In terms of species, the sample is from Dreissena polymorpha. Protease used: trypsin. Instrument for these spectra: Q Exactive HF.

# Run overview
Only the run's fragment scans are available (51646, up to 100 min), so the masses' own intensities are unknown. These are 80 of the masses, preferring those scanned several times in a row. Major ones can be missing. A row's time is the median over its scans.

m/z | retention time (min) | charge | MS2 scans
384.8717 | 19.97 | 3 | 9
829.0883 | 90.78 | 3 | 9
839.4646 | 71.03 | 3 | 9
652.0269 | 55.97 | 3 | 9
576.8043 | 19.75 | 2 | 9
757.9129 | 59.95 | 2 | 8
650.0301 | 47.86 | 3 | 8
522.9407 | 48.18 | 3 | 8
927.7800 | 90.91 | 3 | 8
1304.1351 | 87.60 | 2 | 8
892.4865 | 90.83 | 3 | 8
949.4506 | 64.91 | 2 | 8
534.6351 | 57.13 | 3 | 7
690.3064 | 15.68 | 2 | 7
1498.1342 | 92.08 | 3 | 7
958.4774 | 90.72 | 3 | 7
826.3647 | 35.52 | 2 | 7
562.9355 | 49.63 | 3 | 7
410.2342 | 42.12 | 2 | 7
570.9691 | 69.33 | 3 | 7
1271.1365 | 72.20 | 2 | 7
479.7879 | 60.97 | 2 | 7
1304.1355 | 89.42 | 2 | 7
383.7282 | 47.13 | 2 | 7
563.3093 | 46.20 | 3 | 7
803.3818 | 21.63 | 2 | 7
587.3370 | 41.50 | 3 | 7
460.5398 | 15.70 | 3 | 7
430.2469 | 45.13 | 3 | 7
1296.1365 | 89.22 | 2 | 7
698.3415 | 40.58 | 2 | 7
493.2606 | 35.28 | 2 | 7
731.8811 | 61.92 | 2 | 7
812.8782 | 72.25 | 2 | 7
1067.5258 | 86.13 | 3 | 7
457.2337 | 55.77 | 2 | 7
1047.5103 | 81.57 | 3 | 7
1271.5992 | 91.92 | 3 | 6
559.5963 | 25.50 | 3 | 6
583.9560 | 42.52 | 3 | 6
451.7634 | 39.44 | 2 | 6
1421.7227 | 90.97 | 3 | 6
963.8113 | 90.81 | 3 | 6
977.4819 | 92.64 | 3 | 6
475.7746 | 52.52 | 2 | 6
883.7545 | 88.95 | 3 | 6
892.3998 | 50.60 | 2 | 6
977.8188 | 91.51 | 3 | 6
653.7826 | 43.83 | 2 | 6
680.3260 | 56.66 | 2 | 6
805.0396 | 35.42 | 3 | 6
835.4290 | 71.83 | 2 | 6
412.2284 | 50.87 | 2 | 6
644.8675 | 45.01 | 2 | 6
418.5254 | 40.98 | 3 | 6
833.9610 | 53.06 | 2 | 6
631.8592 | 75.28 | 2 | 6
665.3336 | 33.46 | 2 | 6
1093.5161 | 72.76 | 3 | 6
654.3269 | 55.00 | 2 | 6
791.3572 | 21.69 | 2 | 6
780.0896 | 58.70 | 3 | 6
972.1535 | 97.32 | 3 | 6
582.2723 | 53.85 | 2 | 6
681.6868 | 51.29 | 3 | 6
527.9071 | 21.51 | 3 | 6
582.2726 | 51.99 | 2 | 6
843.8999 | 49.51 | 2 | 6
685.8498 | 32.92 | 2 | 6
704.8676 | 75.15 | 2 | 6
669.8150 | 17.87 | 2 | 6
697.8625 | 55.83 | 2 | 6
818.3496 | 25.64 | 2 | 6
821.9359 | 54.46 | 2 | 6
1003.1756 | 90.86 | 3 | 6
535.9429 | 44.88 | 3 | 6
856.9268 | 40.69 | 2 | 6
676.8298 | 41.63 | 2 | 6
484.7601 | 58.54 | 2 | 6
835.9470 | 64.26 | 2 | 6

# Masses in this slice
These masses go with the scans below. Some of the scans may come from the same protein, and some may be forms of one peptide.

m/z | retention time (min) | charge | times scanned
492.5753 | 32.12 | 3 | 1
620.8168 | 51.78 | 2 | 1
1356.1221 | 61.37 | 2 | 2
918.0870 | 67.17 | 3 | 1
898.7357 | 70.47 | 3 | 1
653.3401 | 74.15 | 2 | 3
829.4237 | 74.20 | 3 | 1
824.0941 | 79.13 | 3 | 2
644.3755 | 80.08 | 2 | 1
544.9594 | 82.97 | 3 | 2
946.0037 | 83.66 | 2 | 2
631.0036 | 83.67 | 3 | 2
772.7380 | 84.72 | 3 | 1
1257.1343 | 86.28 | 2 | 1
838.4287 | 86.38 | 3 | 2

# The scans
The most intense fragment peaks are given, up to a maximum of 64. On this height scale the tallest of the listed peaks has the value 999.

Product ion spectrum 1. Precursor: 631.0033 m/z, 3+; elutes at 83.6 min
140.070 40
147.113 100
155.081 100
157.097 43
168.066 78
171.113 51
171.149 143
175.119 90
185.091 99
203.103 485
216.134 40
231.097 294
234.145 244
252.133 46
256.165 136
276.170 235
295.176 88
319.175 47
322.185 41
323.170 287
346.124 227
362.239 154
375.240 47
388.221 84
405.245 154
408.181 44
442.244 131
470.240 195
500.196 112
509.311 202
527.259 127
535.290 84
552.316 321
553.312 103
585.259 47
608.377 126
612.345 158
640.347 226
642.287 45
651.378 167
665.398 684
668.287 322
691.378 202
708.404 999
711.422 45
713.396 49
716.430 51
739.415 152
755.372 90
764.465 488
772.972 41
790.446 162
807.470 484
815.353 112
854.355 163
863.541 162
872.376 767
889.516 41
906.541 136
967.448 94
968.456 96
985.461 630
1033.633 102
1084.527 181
Proposed peptides: {"TEDPGPAFGLVVGVFK(carb)SK": "90%"}
Assignments:
ion	m/z
y1	147.113
int PG	155.081
int VG	157.097
int GL	171.113
a2	203.103
y2-18	216.134
b2	231.097
y2	234.145
int PGP	252.133
int VVG	256.165
int FK(carb)	319.175
int PGPA	323.170
b3	346.124
y3-17	388.221
y3	405.245
int PGPAF	470.240
b5	500.196
int PGPAFG	527.259
y4-17	535.290
y4	552.316
y5	651.378
b7	668.287
y6-17	691.378
y6	708.404
y7-17	790.446
y7	807.470
b8	815.353
b9	872.376
y8-17	889.516
y8	906.541
b10-18	967.448
b10-18+i	968.456
b10	985.461
b11	1084.527

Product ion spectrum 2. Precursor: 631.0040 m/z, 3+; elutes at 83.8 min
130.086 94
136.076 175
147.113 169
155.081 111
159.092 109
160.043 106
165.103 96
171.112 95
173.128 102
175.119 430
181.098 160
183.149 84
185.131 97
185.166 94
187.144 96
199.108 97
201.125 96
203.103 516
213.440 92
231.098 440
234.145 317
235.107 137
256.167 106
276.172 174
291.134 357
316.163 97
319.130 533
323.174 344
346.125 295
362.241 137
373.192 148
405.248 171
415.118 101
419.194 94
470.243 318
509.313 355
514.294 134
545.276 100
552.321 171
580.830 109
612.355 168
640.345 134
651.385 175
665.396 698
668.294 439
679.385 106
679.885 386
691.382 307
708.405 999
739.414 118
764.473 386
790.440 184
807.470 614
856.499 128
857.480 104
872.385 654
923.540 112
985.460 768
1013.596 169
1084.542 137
Same precursor as scan 1 and at about the same time. Shared peaks include scan 1's b11, y1, y2, y3, y4, y5, y6 and y7.
Proposed peptides: {"TEDPGPAFGLVVGVFK(carb)SK": "90%"}
Assignments:
ion	m/z
y1-17	130.086
y1	147.113
int PG	155.081
int GL	171.112
a2	203.103
b2	231.098
y2	234.145
int VVG	256.167
int PGPA	323.174
b3	346.125
y3	405.248
int PGPAF	470.243
y4	552.321
y11^2	612.355
y5	651.385
b7	668.294
y6-17	691.382
y6	708.405
y7-17	790.440
y7	807.470
b9	872.385
b10	985.460
b11	1084.542

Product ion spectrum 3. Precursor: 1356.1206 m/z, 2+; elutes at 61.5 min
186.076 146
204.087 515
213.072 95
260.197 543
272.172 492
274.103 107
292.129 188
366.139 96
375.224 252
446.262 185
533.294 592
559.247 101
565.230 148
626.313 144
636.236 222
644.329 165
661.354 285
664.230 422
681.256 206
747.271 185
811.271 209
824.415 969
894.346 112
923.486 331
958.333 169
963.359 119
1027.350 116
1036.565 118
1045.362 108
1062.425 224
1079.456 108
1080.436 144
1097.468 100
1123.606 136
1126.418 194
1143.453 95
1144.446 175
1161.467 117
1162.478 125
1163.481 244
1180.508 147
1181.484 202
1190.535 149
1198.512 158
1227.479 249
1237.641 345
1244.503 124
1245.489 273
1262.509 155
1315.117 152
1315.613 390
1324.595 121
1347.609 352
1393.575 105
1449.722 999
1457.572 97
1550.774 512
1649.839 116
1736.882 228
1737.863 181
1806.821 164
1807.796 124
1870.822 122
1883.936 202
Proposed peptides: {"QDGGGEHM(ox)FSVTPDNSLVYQSADLK": "99%"}
Assignments:
ion	m/z
y2	260.197
int SAD	274.103
int YQ	292.129
y3	375.224
y4	446.262
y5	533.294
int PDNSLV	626.313
y6-17	644.329
y6	661.354
b7-17	664.230
b7	681.256
b8-17	811.271
y7	824.415
y8	923.486
b9-17	958.333
y9	1036.565
b10-17	1045.362
b11-64	1097.468
y10	1123.606
b11-18	1143.453
b11-17	1144.446
b11	1161.467
b11+i	1162.478
b12-64	1198.512
y11	1237.641
b12-18	1244.503
b12-17	1245.489
b12	1262.509
prec-17^2	1347.609
y13	1449.722
b14-17	1457.572
y14	1550.774
y15	1649.839
y16	1736.882
y17	1883.936

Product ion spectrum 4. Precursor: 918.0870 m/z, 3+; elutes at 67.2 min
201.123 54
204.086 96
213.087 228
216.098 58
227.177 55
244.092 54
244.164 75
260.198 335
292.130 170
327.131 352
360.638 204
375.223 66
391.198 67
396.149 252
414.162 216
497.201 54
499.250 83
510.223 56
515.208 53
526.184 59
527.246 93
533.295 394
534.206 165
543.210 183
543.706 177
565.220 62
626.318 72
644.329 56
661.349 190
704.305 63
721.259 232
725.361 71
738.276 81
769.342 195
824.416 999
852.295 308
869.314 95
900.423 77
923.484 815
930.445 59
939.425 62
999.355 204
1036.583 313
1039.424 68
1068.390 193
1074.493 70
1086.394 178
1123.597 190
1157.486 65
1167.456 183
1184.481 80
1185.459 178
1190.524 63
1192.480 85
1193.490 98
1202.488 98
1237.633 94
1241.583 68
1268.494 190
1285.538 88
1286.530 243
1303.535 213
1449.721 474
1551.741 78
Against scan 3, the neutral mass is about 41.01 Da heavier. Recurring here: that scan's y5, y6, y7, y8, y9, y10, y11 and y13. Shifted by that mass: that scan's b11 to 1202.488, b12 to 1303.535.
Proposed peptides: {"QDGGGEH(cam)MFSVTPDNSLVYQSADLK": "70%", "something unlisted": "30%"}
Assignments:
ion	m/z
int VT	201.123
int PD	213.087
a2	216.098
b2	244.092
y2	260.198
int YQ	292.130
int PDN	327.131
b7-18^2	360.638
y3	375.223
int VYQ	391.198
int PDNS	414.162
b6-18	526.184
int PDNSL	527.246
y5	533.295
b10-18^2	543.210
b10-17^2	543.706
int PDNSLV	626.318
y6-17	644.329
y6	661.349
b7-17	721.259
y13^2	725.361
b7	738.276
y7	824.416
b8-17	852.295
b8	869.314
y8	923.484
b9-17	999.355
y9	1036.583
b10-17	1086.394
y10	1123.597
b11-18	1184.481
b11-17	1185.459
b11	1202.488
y11	1237.633
b12-18	1285.538
b12	1303.535
y13	1449.721

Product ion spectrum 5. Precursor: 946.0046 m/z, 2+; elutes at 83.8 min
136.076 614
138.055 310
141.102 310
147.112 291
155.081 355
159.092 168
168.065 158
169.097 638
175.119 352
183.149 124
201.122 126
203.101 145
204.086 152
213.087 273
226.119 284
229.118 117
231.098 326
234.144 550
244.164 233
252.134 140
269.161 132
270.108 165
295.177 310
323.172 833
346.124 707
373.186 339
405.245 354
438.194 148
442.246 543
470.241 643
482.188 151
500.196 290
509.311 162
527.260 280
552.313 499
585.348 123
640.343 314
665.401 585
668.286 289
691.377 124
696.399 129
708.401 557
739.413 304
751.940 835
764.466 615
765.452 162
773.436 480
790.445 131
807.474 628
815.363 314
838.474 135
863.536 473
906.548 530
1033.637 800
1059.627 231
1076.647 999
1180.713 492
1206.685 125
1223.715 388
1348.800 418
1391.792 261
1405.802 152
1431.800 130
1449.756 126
The same neutral mass as scan 2, in a different charge state and at about the same time. The peaks in common include scan 2's b3, b7, y1, y2, y3, y4, y6 and y7.
Proposed peptides: {"TEDPGPAFGLVVGVFK(carb)SK": "90%"}
Assignments:
ion	m/z
int PA-28	141.102
y1	147.112
int PG	155.081
int PA	169.097
a2	203.101
b2-18	213.087
int GPA	226.119
b2	231.098
y2	234.144
int PGP	252.134
int DPG	270.108
int PGPA	323.172
b3	346.124
int GPAF	373.186
y3	405.245
int PGPAF	470.241
b5-18	482.188
b5	500.196
int PGPAFG	527.260
y4	552.313
b7	668.286
y6-17	691.377
y13^2	696.399
y6	708.401
y15^2	773.436
y7-17	790.445
y7	807.474
b8	815.363
y8	906.548
y10-17	1059.627
y10	1076.647
y11-17	1206.685
y11	1223.715
y13	1391.792
y14-17	1431.800

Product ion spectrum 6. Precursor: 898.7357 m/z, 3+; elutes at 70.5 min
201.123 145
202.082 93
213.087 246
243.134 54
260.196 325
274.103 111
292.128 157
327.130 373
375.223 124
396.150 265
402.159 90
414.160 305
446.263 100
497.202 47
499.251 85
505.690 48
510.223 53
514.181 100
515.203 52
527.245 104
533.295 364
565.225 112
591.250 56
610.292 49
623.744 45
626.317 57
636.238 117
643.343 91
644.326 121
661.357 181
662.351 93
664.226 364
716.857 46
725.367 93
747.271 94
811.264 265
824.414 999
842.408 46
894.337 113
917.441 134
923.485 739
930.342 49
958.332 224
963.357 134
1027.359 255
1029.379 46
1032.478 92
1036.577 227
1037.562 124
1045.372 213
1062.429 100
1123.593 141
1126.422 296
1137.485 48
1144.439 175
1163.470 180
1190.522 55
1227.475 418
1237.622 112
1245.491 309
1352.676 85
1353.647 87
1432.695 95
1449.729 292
Compared with scan 3, this peptide measures about 17.04 Da lighter. The peaks in common include that scan's y5, y6, y7, y8, y9, y10, y11 and y13. Shifted by that mass: that scan's b7 to 664.226, b11 to 1144.439, b12 to 1245.491.
Proposed peptides: {"(pyro)-QDGGGEHM(ox)FSVTPDNSLVYQSADLK": "99%"}
Assignments:
ion	m/z
int VT	201.123
int NS	202.082
int PD	213.087
y2	260.196
int SAD	274.103
int YQ	292.128
int PDN	327.130
y3	375.223
int PDNS	414.160
y4	446.263
b10-18^2	514.181
int PDNSL	527.245
y5	533.295
int PDNSLV	626.317
a7	636.238
y6-18	643.343
y6-17	644.326
y6	661.357
b7	664.226
y13-17^2	716.857
y13^2	725.367
b8-64	747.271
b8	811.264
y7	824.414
b9-64	894.337
y8	923.485
a9	930.342
b9	958.332
b10-18	1027.359
y9	1036.577
b10	1045.372
y10	1123.593
b11-18	1126.422
b11	1144.439
b12-18	1227.475
y11	1237.622
b12	1245.491
y12	1352.676
y13-17	1432.695
y13	1449.729

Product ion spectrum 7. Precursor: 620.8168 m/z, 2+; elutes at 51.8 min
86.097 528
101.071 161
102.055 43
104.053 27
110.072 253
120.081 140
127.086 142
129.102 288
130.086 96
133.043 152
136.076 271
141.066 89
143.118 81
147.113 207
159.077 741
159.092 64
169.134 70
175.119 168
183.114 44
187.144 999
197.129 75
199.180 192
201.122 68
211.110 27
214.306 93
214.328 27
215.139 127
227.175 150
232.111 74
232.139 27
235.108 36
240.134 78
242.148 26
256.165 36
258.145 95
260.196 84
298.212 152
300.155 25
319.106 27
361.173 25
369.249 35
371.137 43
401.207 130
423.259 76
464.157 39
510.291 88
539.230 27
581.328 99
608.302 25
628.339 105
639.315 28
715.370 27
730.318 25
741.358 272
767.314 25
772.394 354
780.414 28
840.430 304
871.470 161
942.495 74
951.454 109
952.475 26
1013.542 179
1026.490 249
Proposed peptides: {"TLE(cam)VC(cam)ASYLK": "85%", "something unlisted": "15%"}
Assignments:
ion	m/z
imm(L/I)	86.097
y1-18	129.102
y1-17	130.086
imm(C(cam))	133.043
imm(Y)	136.076
int AS-18	141.066
y1	147.113
int AS	159.077
a2	187.144
b2-18	197.129
b2	215.139
y2	260.196
int LE(cam)	300.155
int C(cam)AS	319.106
b3	401.207
y3	423.259
y4	510.291
y5	581.328
y6	741.358
y7	840.430
y8	1026.490

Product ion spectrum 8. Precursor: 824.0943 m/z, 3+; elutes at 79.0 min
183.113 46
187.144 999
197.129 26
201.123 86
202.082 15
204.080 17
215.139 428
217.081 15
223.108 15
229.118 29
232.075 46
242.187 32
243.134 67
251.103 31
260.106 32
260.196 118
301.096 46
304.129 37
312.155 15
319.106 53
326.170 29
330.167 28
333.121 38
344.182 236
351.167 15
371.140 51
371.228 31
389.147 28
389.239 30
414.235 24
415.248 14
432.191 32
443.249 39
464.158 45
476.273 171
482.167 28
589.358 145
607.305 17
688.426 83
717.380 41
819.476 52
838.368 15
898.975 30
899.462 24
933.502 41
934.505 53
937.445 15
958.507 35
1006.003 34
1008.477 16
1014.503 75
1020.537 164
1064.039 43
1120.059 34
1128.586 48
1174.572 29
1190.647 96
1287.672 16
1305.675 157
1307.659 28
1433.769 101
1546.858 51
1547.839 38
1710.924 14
Proposed peptides: {"TLEVC(cam)ASYLKDGISNMVISEIK": "99%"}
Assignments:
ion	m/z
int IS-18	183.113
a2	187.144
b2-18	197.129
int IS	201.123
int SN	202.082
int C(cam)A-28	204.080
b2	215.139
int SE	217.081
int SY-28	223.108
int EV	229.118
int C(cam)A	232.075
y2-18	242.187
int LE	243.134
int SY	251.103
int VC(cam)	260.106
y2	260.196
int C(cam)AS-18	301.096
int ISE-18	312.155
int C(cam)AS	319.106
b3-18	326.170
int ISE	330.167
int SNM	333.121
b3	344.182
int EVC(cam)-18	371.140
y3-18	371.228
int EVC(cam)	389.147
y3	389.239
int LKDG	414.235
int SNMV	432.191
b4	443.249
y4	476.273
int C(cam)ASY	482.167
y5	589.358
y6	688.426
y13^2	717.380
y7	819.476
y16^2	898.975
y8	933.502
y17^2	934.505
y18-17^2	1006.003
y18^2	1014.503
y9	1020.537
y19^2	1064.039
y20-17^2	1120.059
y20^2	1128.586
y11	1190.647
y12-18	1287.672
y12	1305.675
y13	1433.769
y14	1546.858

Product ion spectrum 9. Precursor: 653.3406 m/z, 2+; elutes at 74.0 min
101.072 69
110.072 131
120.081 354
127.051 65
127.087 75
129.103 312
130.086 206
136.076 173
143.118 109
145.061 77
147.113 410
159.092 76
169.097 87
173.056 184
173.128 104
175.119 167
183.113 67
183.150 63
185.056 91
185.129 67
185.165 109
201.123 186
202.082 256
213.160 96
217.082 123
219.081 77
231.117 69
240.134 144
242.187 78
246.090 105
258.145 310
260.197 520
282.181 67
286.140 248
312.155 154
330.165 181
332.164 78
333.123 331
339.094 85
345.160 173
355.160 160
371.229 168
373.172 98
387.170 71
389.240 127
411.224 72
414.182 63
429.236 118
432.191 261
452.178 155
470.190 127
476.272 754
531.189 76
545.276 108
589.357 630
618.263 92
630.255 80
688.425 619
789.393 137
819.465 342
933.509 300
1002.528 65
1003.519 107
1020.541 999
Compared with scan 8, this peptide measures about 1164.59 Da lighter. Shared peaks include that scan's y2, y3, y4, y5, y6, y7, y8 and y9.
Proposed peptides: {"DGISNMVISEIK": "99%"}
Assignments:
ion	m/z
y1-18	129.103
y1-17	130.086
a2	145.061
y1	147.113
b2	173.056
int IS-28	173.128
int IS-18	183.113
int VI-28	185.165
int IS	201.123
int SN	202.082
int VI	213.160
int SE	217.082
int MV	231.117
y2-18	242.187
int NM	246.090
a3	258.145
y2	260.197
b3	286.140
int ISE-18	312.155
int ISE	330.165
int SNM	333.123
int NMV	345.160
b4-18	355.160
y3-18	371.229
b4	373.172
y3	389.240
int VISE	429.236
int SNMV	432.191
b5-17	470.190
y4	476.272
y5	589.357
y6	688.425
y7	819.465
y8	933.509
y9-18	1002.528
y9-17	1003.519
y9	1020.541

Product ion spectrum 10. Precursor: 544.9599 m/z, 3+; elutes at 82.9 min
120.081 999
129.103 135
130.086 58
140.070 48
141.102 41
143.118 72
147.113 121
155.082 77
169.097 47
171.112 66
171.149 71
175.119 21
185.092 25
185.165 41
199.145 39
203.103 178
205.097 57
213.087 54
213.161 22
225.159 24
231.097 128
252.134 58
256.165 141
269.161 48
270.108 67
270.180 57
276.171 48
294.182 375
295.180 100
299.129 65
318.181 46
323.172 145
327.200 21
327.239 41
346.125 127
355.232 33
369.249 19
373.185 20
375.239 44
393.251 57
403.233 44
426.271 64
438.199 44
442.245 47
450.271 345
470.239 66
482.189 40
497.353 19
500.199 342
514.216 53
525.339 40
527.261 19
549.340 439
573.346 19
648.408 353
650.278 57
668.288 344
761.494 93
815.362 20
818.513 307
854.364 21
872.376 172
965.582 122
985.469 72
Relative to scan 1, the neutral mass is about 258.13 Da lighter. The peaks in common include that scan's b2, b3, b5, b7, b8, b9, b10 and y1. Shifted by that mass: that scan's y4 to 294.182 (y2 here), y5 to 393.251 (y3 here), y6 to 450.271 (y4 here), y7 to 549.340 (y5 here), y8 to 648.408 (y6 here).
Proposed peptides: {"TEDPGPAFGLVVGVFK": "99%"}
Assignments:
ion	m/z
imm(F)	120.081
y1-18	129.103
y1-17	130.086
int PA-28	141.102
int GL-28	143.118
y1	147.113
int PG	155.082
int PA	169.097
int GL	171.112
int VV-28	171.149
int LV-28	185.165
int VV	199.145
a2	203.103
int FG	205.097
b2-18	213.087
int LV	213.161
b2	231.097
int PGP	252.134
int VVG	256.165
int DPG	270.108
int GLV	270.180
y2-18	276.171
y2	294.182
int FGL	318.181
int PGPA	323.172
b3	346.125
int VVGV	355.232
int GLVV	369.249
int GPAF	373.185
y3-18	375.239
y3	393.251
int VGVF	403.233
y4	450.271
int PGPAF	470.239
b5-18	482.189
b5	500.199
int PGPAFG	527.261
y5	549.340
y6	648.408
b7-18	650.278
b7	668.288
y7	761.494
b8	815.362
y8	818.513
b9-18	854.364
b9	872.376
y9	965.582
b10	985.469

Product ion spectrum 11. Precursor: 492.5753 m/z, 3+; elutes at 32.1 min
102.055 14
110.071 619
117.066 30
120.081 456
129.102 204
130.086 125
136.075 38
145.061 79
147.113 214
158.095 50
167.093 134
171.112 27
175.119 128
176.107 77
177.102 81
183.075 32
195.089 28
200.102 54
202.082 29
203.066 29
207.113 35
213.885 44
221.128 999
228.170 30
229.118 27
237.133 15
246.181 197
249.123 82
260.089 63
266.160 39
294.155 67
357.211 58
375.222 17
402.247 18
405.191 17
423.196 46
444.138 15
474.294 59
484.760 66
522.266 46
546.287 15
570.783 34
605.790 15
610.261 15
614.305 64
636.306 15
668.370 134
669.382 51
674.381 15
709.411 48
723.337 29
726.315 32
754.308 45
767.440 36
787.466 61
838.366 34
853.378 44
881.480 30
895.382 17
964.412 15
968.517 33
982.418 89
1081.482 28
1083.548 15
Proposed peptides: {"TFSGDSNVH(cam)VEVK": "75%", "something unlisted": "25%"}
Assignments:
ion	m/z
imm(E)	102.055
imm(H)	110.071
int SG-28	117.066
imm(F)	120.081
y1-18	129.102
y1-17	130.086
int SG	145.061
y1	147.113
int SN	202.082
int DS	203.066
a2	221.128
y2-18	228.170
int VE	229.118
y2	246.181
b2	249.123
int SGD	260.089
int VH(cam)-28	266.160
int VH(cam)	294.155
y3-18	357.211
y3	375.222
int H(cam)VE	423.196
y4	474.294
y8^2	484.760
int VH(cam)VE	522.266
y10^2	570.783
y11-17^2	605.790
y11^2	614.305
y5	668.370
y6	767.440
y7	881.480
y8	968.517
y9	1083.548

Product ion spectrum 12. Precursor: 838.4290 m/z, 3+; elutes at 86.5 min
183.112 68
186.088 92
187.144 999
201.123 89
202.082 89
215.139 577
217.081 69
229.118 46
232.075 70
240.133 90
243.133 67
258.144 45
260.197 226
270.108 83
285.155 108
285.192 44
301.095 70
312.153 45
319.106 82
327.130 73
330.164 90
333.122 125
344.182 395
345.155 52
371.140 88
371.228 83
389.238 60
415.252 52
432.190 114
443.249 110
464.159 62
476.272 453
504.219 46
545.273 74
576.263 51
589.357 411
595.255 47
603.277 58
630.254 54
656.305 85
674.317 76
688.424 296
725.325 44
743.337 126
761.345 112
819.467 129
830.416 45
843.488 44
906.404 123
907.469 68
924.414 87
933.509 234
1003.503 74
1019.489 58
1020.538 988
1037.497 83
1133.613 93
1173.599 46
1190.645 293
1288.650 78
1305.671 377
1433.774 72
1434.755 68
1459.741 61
Proposed peptides: unidentified

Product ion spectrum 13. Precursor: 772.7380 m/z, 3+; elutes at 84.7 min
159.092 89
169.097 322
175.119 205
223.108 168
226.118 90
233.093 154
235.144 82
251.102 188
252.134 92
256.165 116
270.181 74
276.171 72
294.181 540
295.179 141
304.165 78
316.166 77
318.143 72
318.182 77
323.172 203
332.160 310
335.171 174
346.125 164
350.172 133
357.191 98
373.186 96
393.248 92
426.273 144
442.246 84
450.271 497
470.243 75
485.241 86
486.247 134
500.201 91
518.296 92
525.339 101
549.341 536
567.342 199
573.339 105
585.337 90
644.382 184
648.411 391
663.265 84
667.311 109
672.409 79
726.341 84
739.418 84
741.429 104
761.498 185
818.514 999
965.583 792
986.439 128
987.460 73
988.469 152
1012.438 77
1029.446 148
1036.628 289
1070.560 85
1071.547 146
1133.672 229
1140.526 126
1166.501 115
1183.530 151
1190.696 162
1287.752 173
Relative to scan 10, the neutral mass is about 683.33 Da heavier. Recurring here: scan 10's y2, y3, y4, y5, y6, y7, y8 and y9. Shifted by that mass: that scan's b3 to 1029.446 (b8 here), b5 to 1183.530 (b10 here).
Proposed peptides: {"YSVYK(carb)TEDPGPAFGLVVGVFK": "90%"}
Assignments:
ion	m/z
int PA	169.097
a2	223.108
int GPA	226.118
b2-18	233.093
b2	251.102
int PGP	252.134
int VVG	256.165
int GLV	270.181
y2-18	276.171
y2	294.181
int GVF	304.165
int PAF	316.166
int FGL	318.182
int PGPA	323.172
b3-18	332.160
int YK(carb)	335.171
int TED	346.125
b3	350.172
int GPAF	373.186
y3	393.248
y4	450.271
int PGPAF	470.243
y5	549.341
y11^2	567.342
int PAFGLV	585.337
y13^2	644.382
y6	648.411
b5-17	667.311
y7	761.498
y8	818.514
y9	965.583
b8-17	1012.438
b8	1029.446
y10	1036.628
y11	1133.672
b10-17	1166.501
b10	1183.530
y12	1190.696
y13	1287.752

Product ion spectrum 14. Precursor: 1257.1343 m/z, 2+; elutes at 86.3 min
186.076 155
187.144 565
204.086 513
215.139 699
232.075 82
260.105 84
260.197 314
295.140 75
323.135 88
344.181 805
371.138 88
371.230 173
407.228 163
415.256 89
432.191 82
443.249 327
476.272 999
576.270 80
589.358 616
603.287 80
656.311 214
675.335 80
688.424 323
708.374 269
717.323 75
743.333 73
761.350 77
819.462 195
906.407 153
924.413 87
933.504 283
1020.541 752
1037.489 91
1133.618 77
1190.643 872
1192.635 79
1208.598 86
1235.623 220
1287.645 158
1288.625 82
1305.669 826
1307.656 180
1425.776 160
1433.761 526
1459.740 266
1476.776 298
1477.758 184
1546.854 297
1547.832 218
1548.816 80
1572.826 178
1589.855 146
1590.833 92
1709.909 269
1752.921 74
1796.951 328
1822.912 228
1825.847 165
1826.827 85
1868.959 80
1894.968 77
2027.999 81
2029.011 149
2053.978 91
Against scan 8, this peptide measures about 42.99 Da heavier. The peaks in common include that scan's y4, y5, y6, y7, y8, y9, y11 and y12. Moved by the same mass: that scan's y13 to 1476.776, y14 to 1589.855.
Proposed peptides: {"TLEVC(cam)ASYLK(carb)DGISNMVISEIK": "90%"}
Assignments:
ion	m/z
a2	187.144
b2	215.139
int C(cam)A	232.075
int VC(cam)	260.105
y2	260.197
b3	344.181
y3-18	371.230
a4	415.256
int SNMV	432.191
b4	443.249
y4	476.272
y5	589.358
b6-18	656.311
y6	688.424
b7-18	743.333
b7	761.350
y7	819.462
b8-18	906.407
b8	924.413
y8	933.504
y9	1020.541
b9	1037.489
y10	1133.618
y11	1190.643
b10	1208.598
y12	1305.669
y13-17	1459.740
y13	1476.776
y14-17	1572.826
y14	1589.855
y15	1752.921
y16-17	1822.912
b16	1825.847
y18-17	2053.978

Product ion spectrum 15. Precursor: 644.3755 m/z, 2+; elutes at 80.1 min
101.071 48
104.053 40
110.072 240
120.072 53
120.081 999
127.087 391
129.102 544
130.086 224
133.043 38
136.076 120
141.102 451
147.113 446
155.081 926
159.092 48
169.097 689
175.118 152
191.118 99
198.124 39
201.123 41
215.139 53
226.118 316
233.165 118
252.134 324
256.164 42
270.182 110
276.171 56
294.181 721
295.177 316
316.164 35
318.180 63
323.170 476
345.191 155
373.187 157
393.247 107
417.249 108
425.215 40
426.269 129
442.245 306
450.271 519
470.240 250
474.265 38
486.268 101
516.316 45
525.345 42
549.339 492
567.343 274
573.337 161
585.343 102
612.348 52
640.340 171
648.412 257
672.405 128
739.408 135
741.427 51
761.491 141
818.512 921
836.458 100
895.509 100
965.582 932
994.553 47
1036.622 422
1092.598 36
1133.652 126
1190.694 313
Relative to scan 10, this peptide measures about 345.12 Da lighter. Shared peaks include that scan's y2, y3, y4, y5, y6, y7, y8 and y9. Shifted by that mass: scan 10's b5 to 155.081 (b2 here), b7 to 323.170 (b4 here), b8 to 470.240 (b5 here), b10 to 640.340 (b7 here).
Proposed peptides: {"PGPAFGLVVGVFK": "99%"}
Assignments:
ion	m/z
imm(F)	120.081
a2	127.087
y1-18	129.102
y1-17	130.086
int PA-28	141.102
y1	147.113
b2	155.081
int PA	169.097
int GPA	226.118
b3	252.134
int VVG	256.164
int GLV	270.182
y2-18	276.171
y2	294.181
a4	295.177
int PAF	316.164
int FGL	318.180
b4	323.170
int GPAF	373.187
y3	393.247
int FGLV	417.249
a5	442.245
y4	450.271
b5	470.240
int PAFGL	486.268
y5	549.339
y11^2	567.343
int PAFGLV	585.343
a7	612.348
b7	640.340
y6	648.412
b8	739.408
y7	761.491
y8	818.512
b10	895.509
y9	965.582
y10	1036.622
y12	1190.694

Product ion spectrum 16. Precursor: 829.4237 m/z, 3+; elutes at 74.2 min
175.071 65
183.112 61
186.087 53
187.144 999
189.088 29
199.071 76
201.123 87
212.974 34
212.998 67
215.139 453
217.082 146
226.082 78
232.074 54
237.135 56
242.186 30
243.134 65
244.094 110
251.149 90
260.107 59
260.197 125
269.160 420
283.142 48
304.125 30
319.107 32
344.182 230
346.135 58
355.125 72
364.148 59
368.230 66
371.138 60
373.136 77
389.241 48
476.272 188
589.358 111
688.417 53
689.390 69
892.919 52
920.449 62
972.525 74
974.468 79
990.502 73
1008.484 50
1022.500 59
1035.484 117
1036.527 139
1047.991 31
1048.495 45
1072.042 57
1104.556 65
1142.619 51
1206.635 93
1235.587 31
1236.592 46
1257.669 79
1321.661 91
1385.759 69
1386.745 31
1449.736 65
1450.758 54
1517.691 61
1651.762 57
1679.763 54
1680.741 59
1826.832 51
Relative to scan 8, the neutral mass is about 15.99 Da heavier. The peaks in common include scan 8's b2, b3, y2, y3, y4, y5 and y6. Shifted by that mass, divided by the ion's charge: scan 8's y9 to 1036.527, y11 to 1206.635, y12 to 1321.661, y13 to 1449.736, y18^2 to 1022.500.
Proposed peptides: {"TLEVC(cam)ASYLKDGISNM(ox)VISEIK": "99%"}
Assignments:
ion	m/z
int IS-18	183.112
a2	187.144
int SE-28	189.088
int SE-18	199.071
int IS	201.123
b2	215.139
int SE	217.082
int C(cam)A	232.074
y2-18	242.186
int LE	243.134
int VC(cam)	260.107
y2	260.197
int C(cam)AS	319.107
b3	344.182
y3	389.241
y4	476.272
y5	589.358
y6	688.417
y18-64^2	990.502
y18^2	1022.500
y9	1036.527
y19^2	1072.042
y11	1206.635
y12-64	1257.669
y12	1321.661
y13-64	1385.759
y13	1449.736

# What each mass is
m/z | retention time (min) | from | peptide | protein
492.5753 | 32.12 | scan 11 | TFSGDSNVH(cam)VEVK (uncertain) | Alpha-2-macroglobulin (A0A9D4K7I7), if the peptide is right
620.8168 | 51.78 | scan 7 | TLE(cam)VC(cam)ASYLK | Alpha-2-macroglobulin (A0A9D4K7I7)
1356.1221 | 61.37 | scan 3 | QDGGGEHM(ox)FSVTPDNSLVYQSADLK | Alpha-2-macroglobulin (A0A9D4K7I7)
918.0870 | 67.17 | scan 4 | QDGGGEH(cam)MFSVTPDNSLVYQSADLK (uncertain) | Alpha-2-macroglobulin (A0A9D4K7I7), if the peptide is right
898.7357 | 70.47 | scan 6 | (pyro)-QDGGGEHM(ox)FSVTPDNSLVYQSADLK | Alpha-2-macroglobulin (A0A9D4K7I7)
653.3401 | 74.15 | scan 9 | DGISNMVISEIK | Alpha-2-macroglobulin (A0A9D4K7I7)
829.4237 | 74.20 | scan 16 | TLEVC(cam)ASYLKDGISNM(ox)VISEIK | Alpha-2-macroglobulin (A0A9D4K7I7)
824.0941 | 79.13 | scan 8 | TLEVC(cam)ASYLKDGISNMVISEIK | Alpha-2-macroglobulin (A0A9D4K7I7)
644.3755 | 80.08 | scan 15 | PGPAFGLVVGVFK | Alpha-2-macroglobulin (A0A9D4K7I7)
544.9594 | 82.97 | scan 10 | TEDPGPAFGLVVGVFK | Alpha-2-macroglobulin (A0A9D4K7I7)
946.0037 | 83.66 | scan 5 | TEDPGPAFGLVVGVFK(carb)SK | Alpha-2-macroglobulin (A0A9D4K7I7)
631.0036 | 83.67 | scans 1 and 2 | TEDPGPAFGLVVGVFK(carb)SK | Alpha-2-macroglobulin (A0A9D4K7I7)
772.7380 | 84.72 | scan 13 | YSVYK(carb)TEDPGPAFGLVVGVFK | Alpha-2-macroglobulin (A0A9D4K7I7)
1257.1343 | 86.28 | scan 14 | TLEVC(cam)ASYLK(carb)DGISNMVISEIK | Alpha-2-macroglobulin (A0A9D4K7I7)
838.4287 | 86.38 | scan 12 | unassigned | -

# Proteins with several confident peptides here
- Scans 1, 2, 3, 5, 6, 7, 8, 9, 10, 13, 14, 15 and 16: 8 peptides of Alpha-2-macroglobulin (DPMN_107739, A0A9D4K7I7). These scans cover residues 1420-1444, 1467-1489 and 1499-1520 of its 1786 residues. Scans 4 and 11 may belong here too.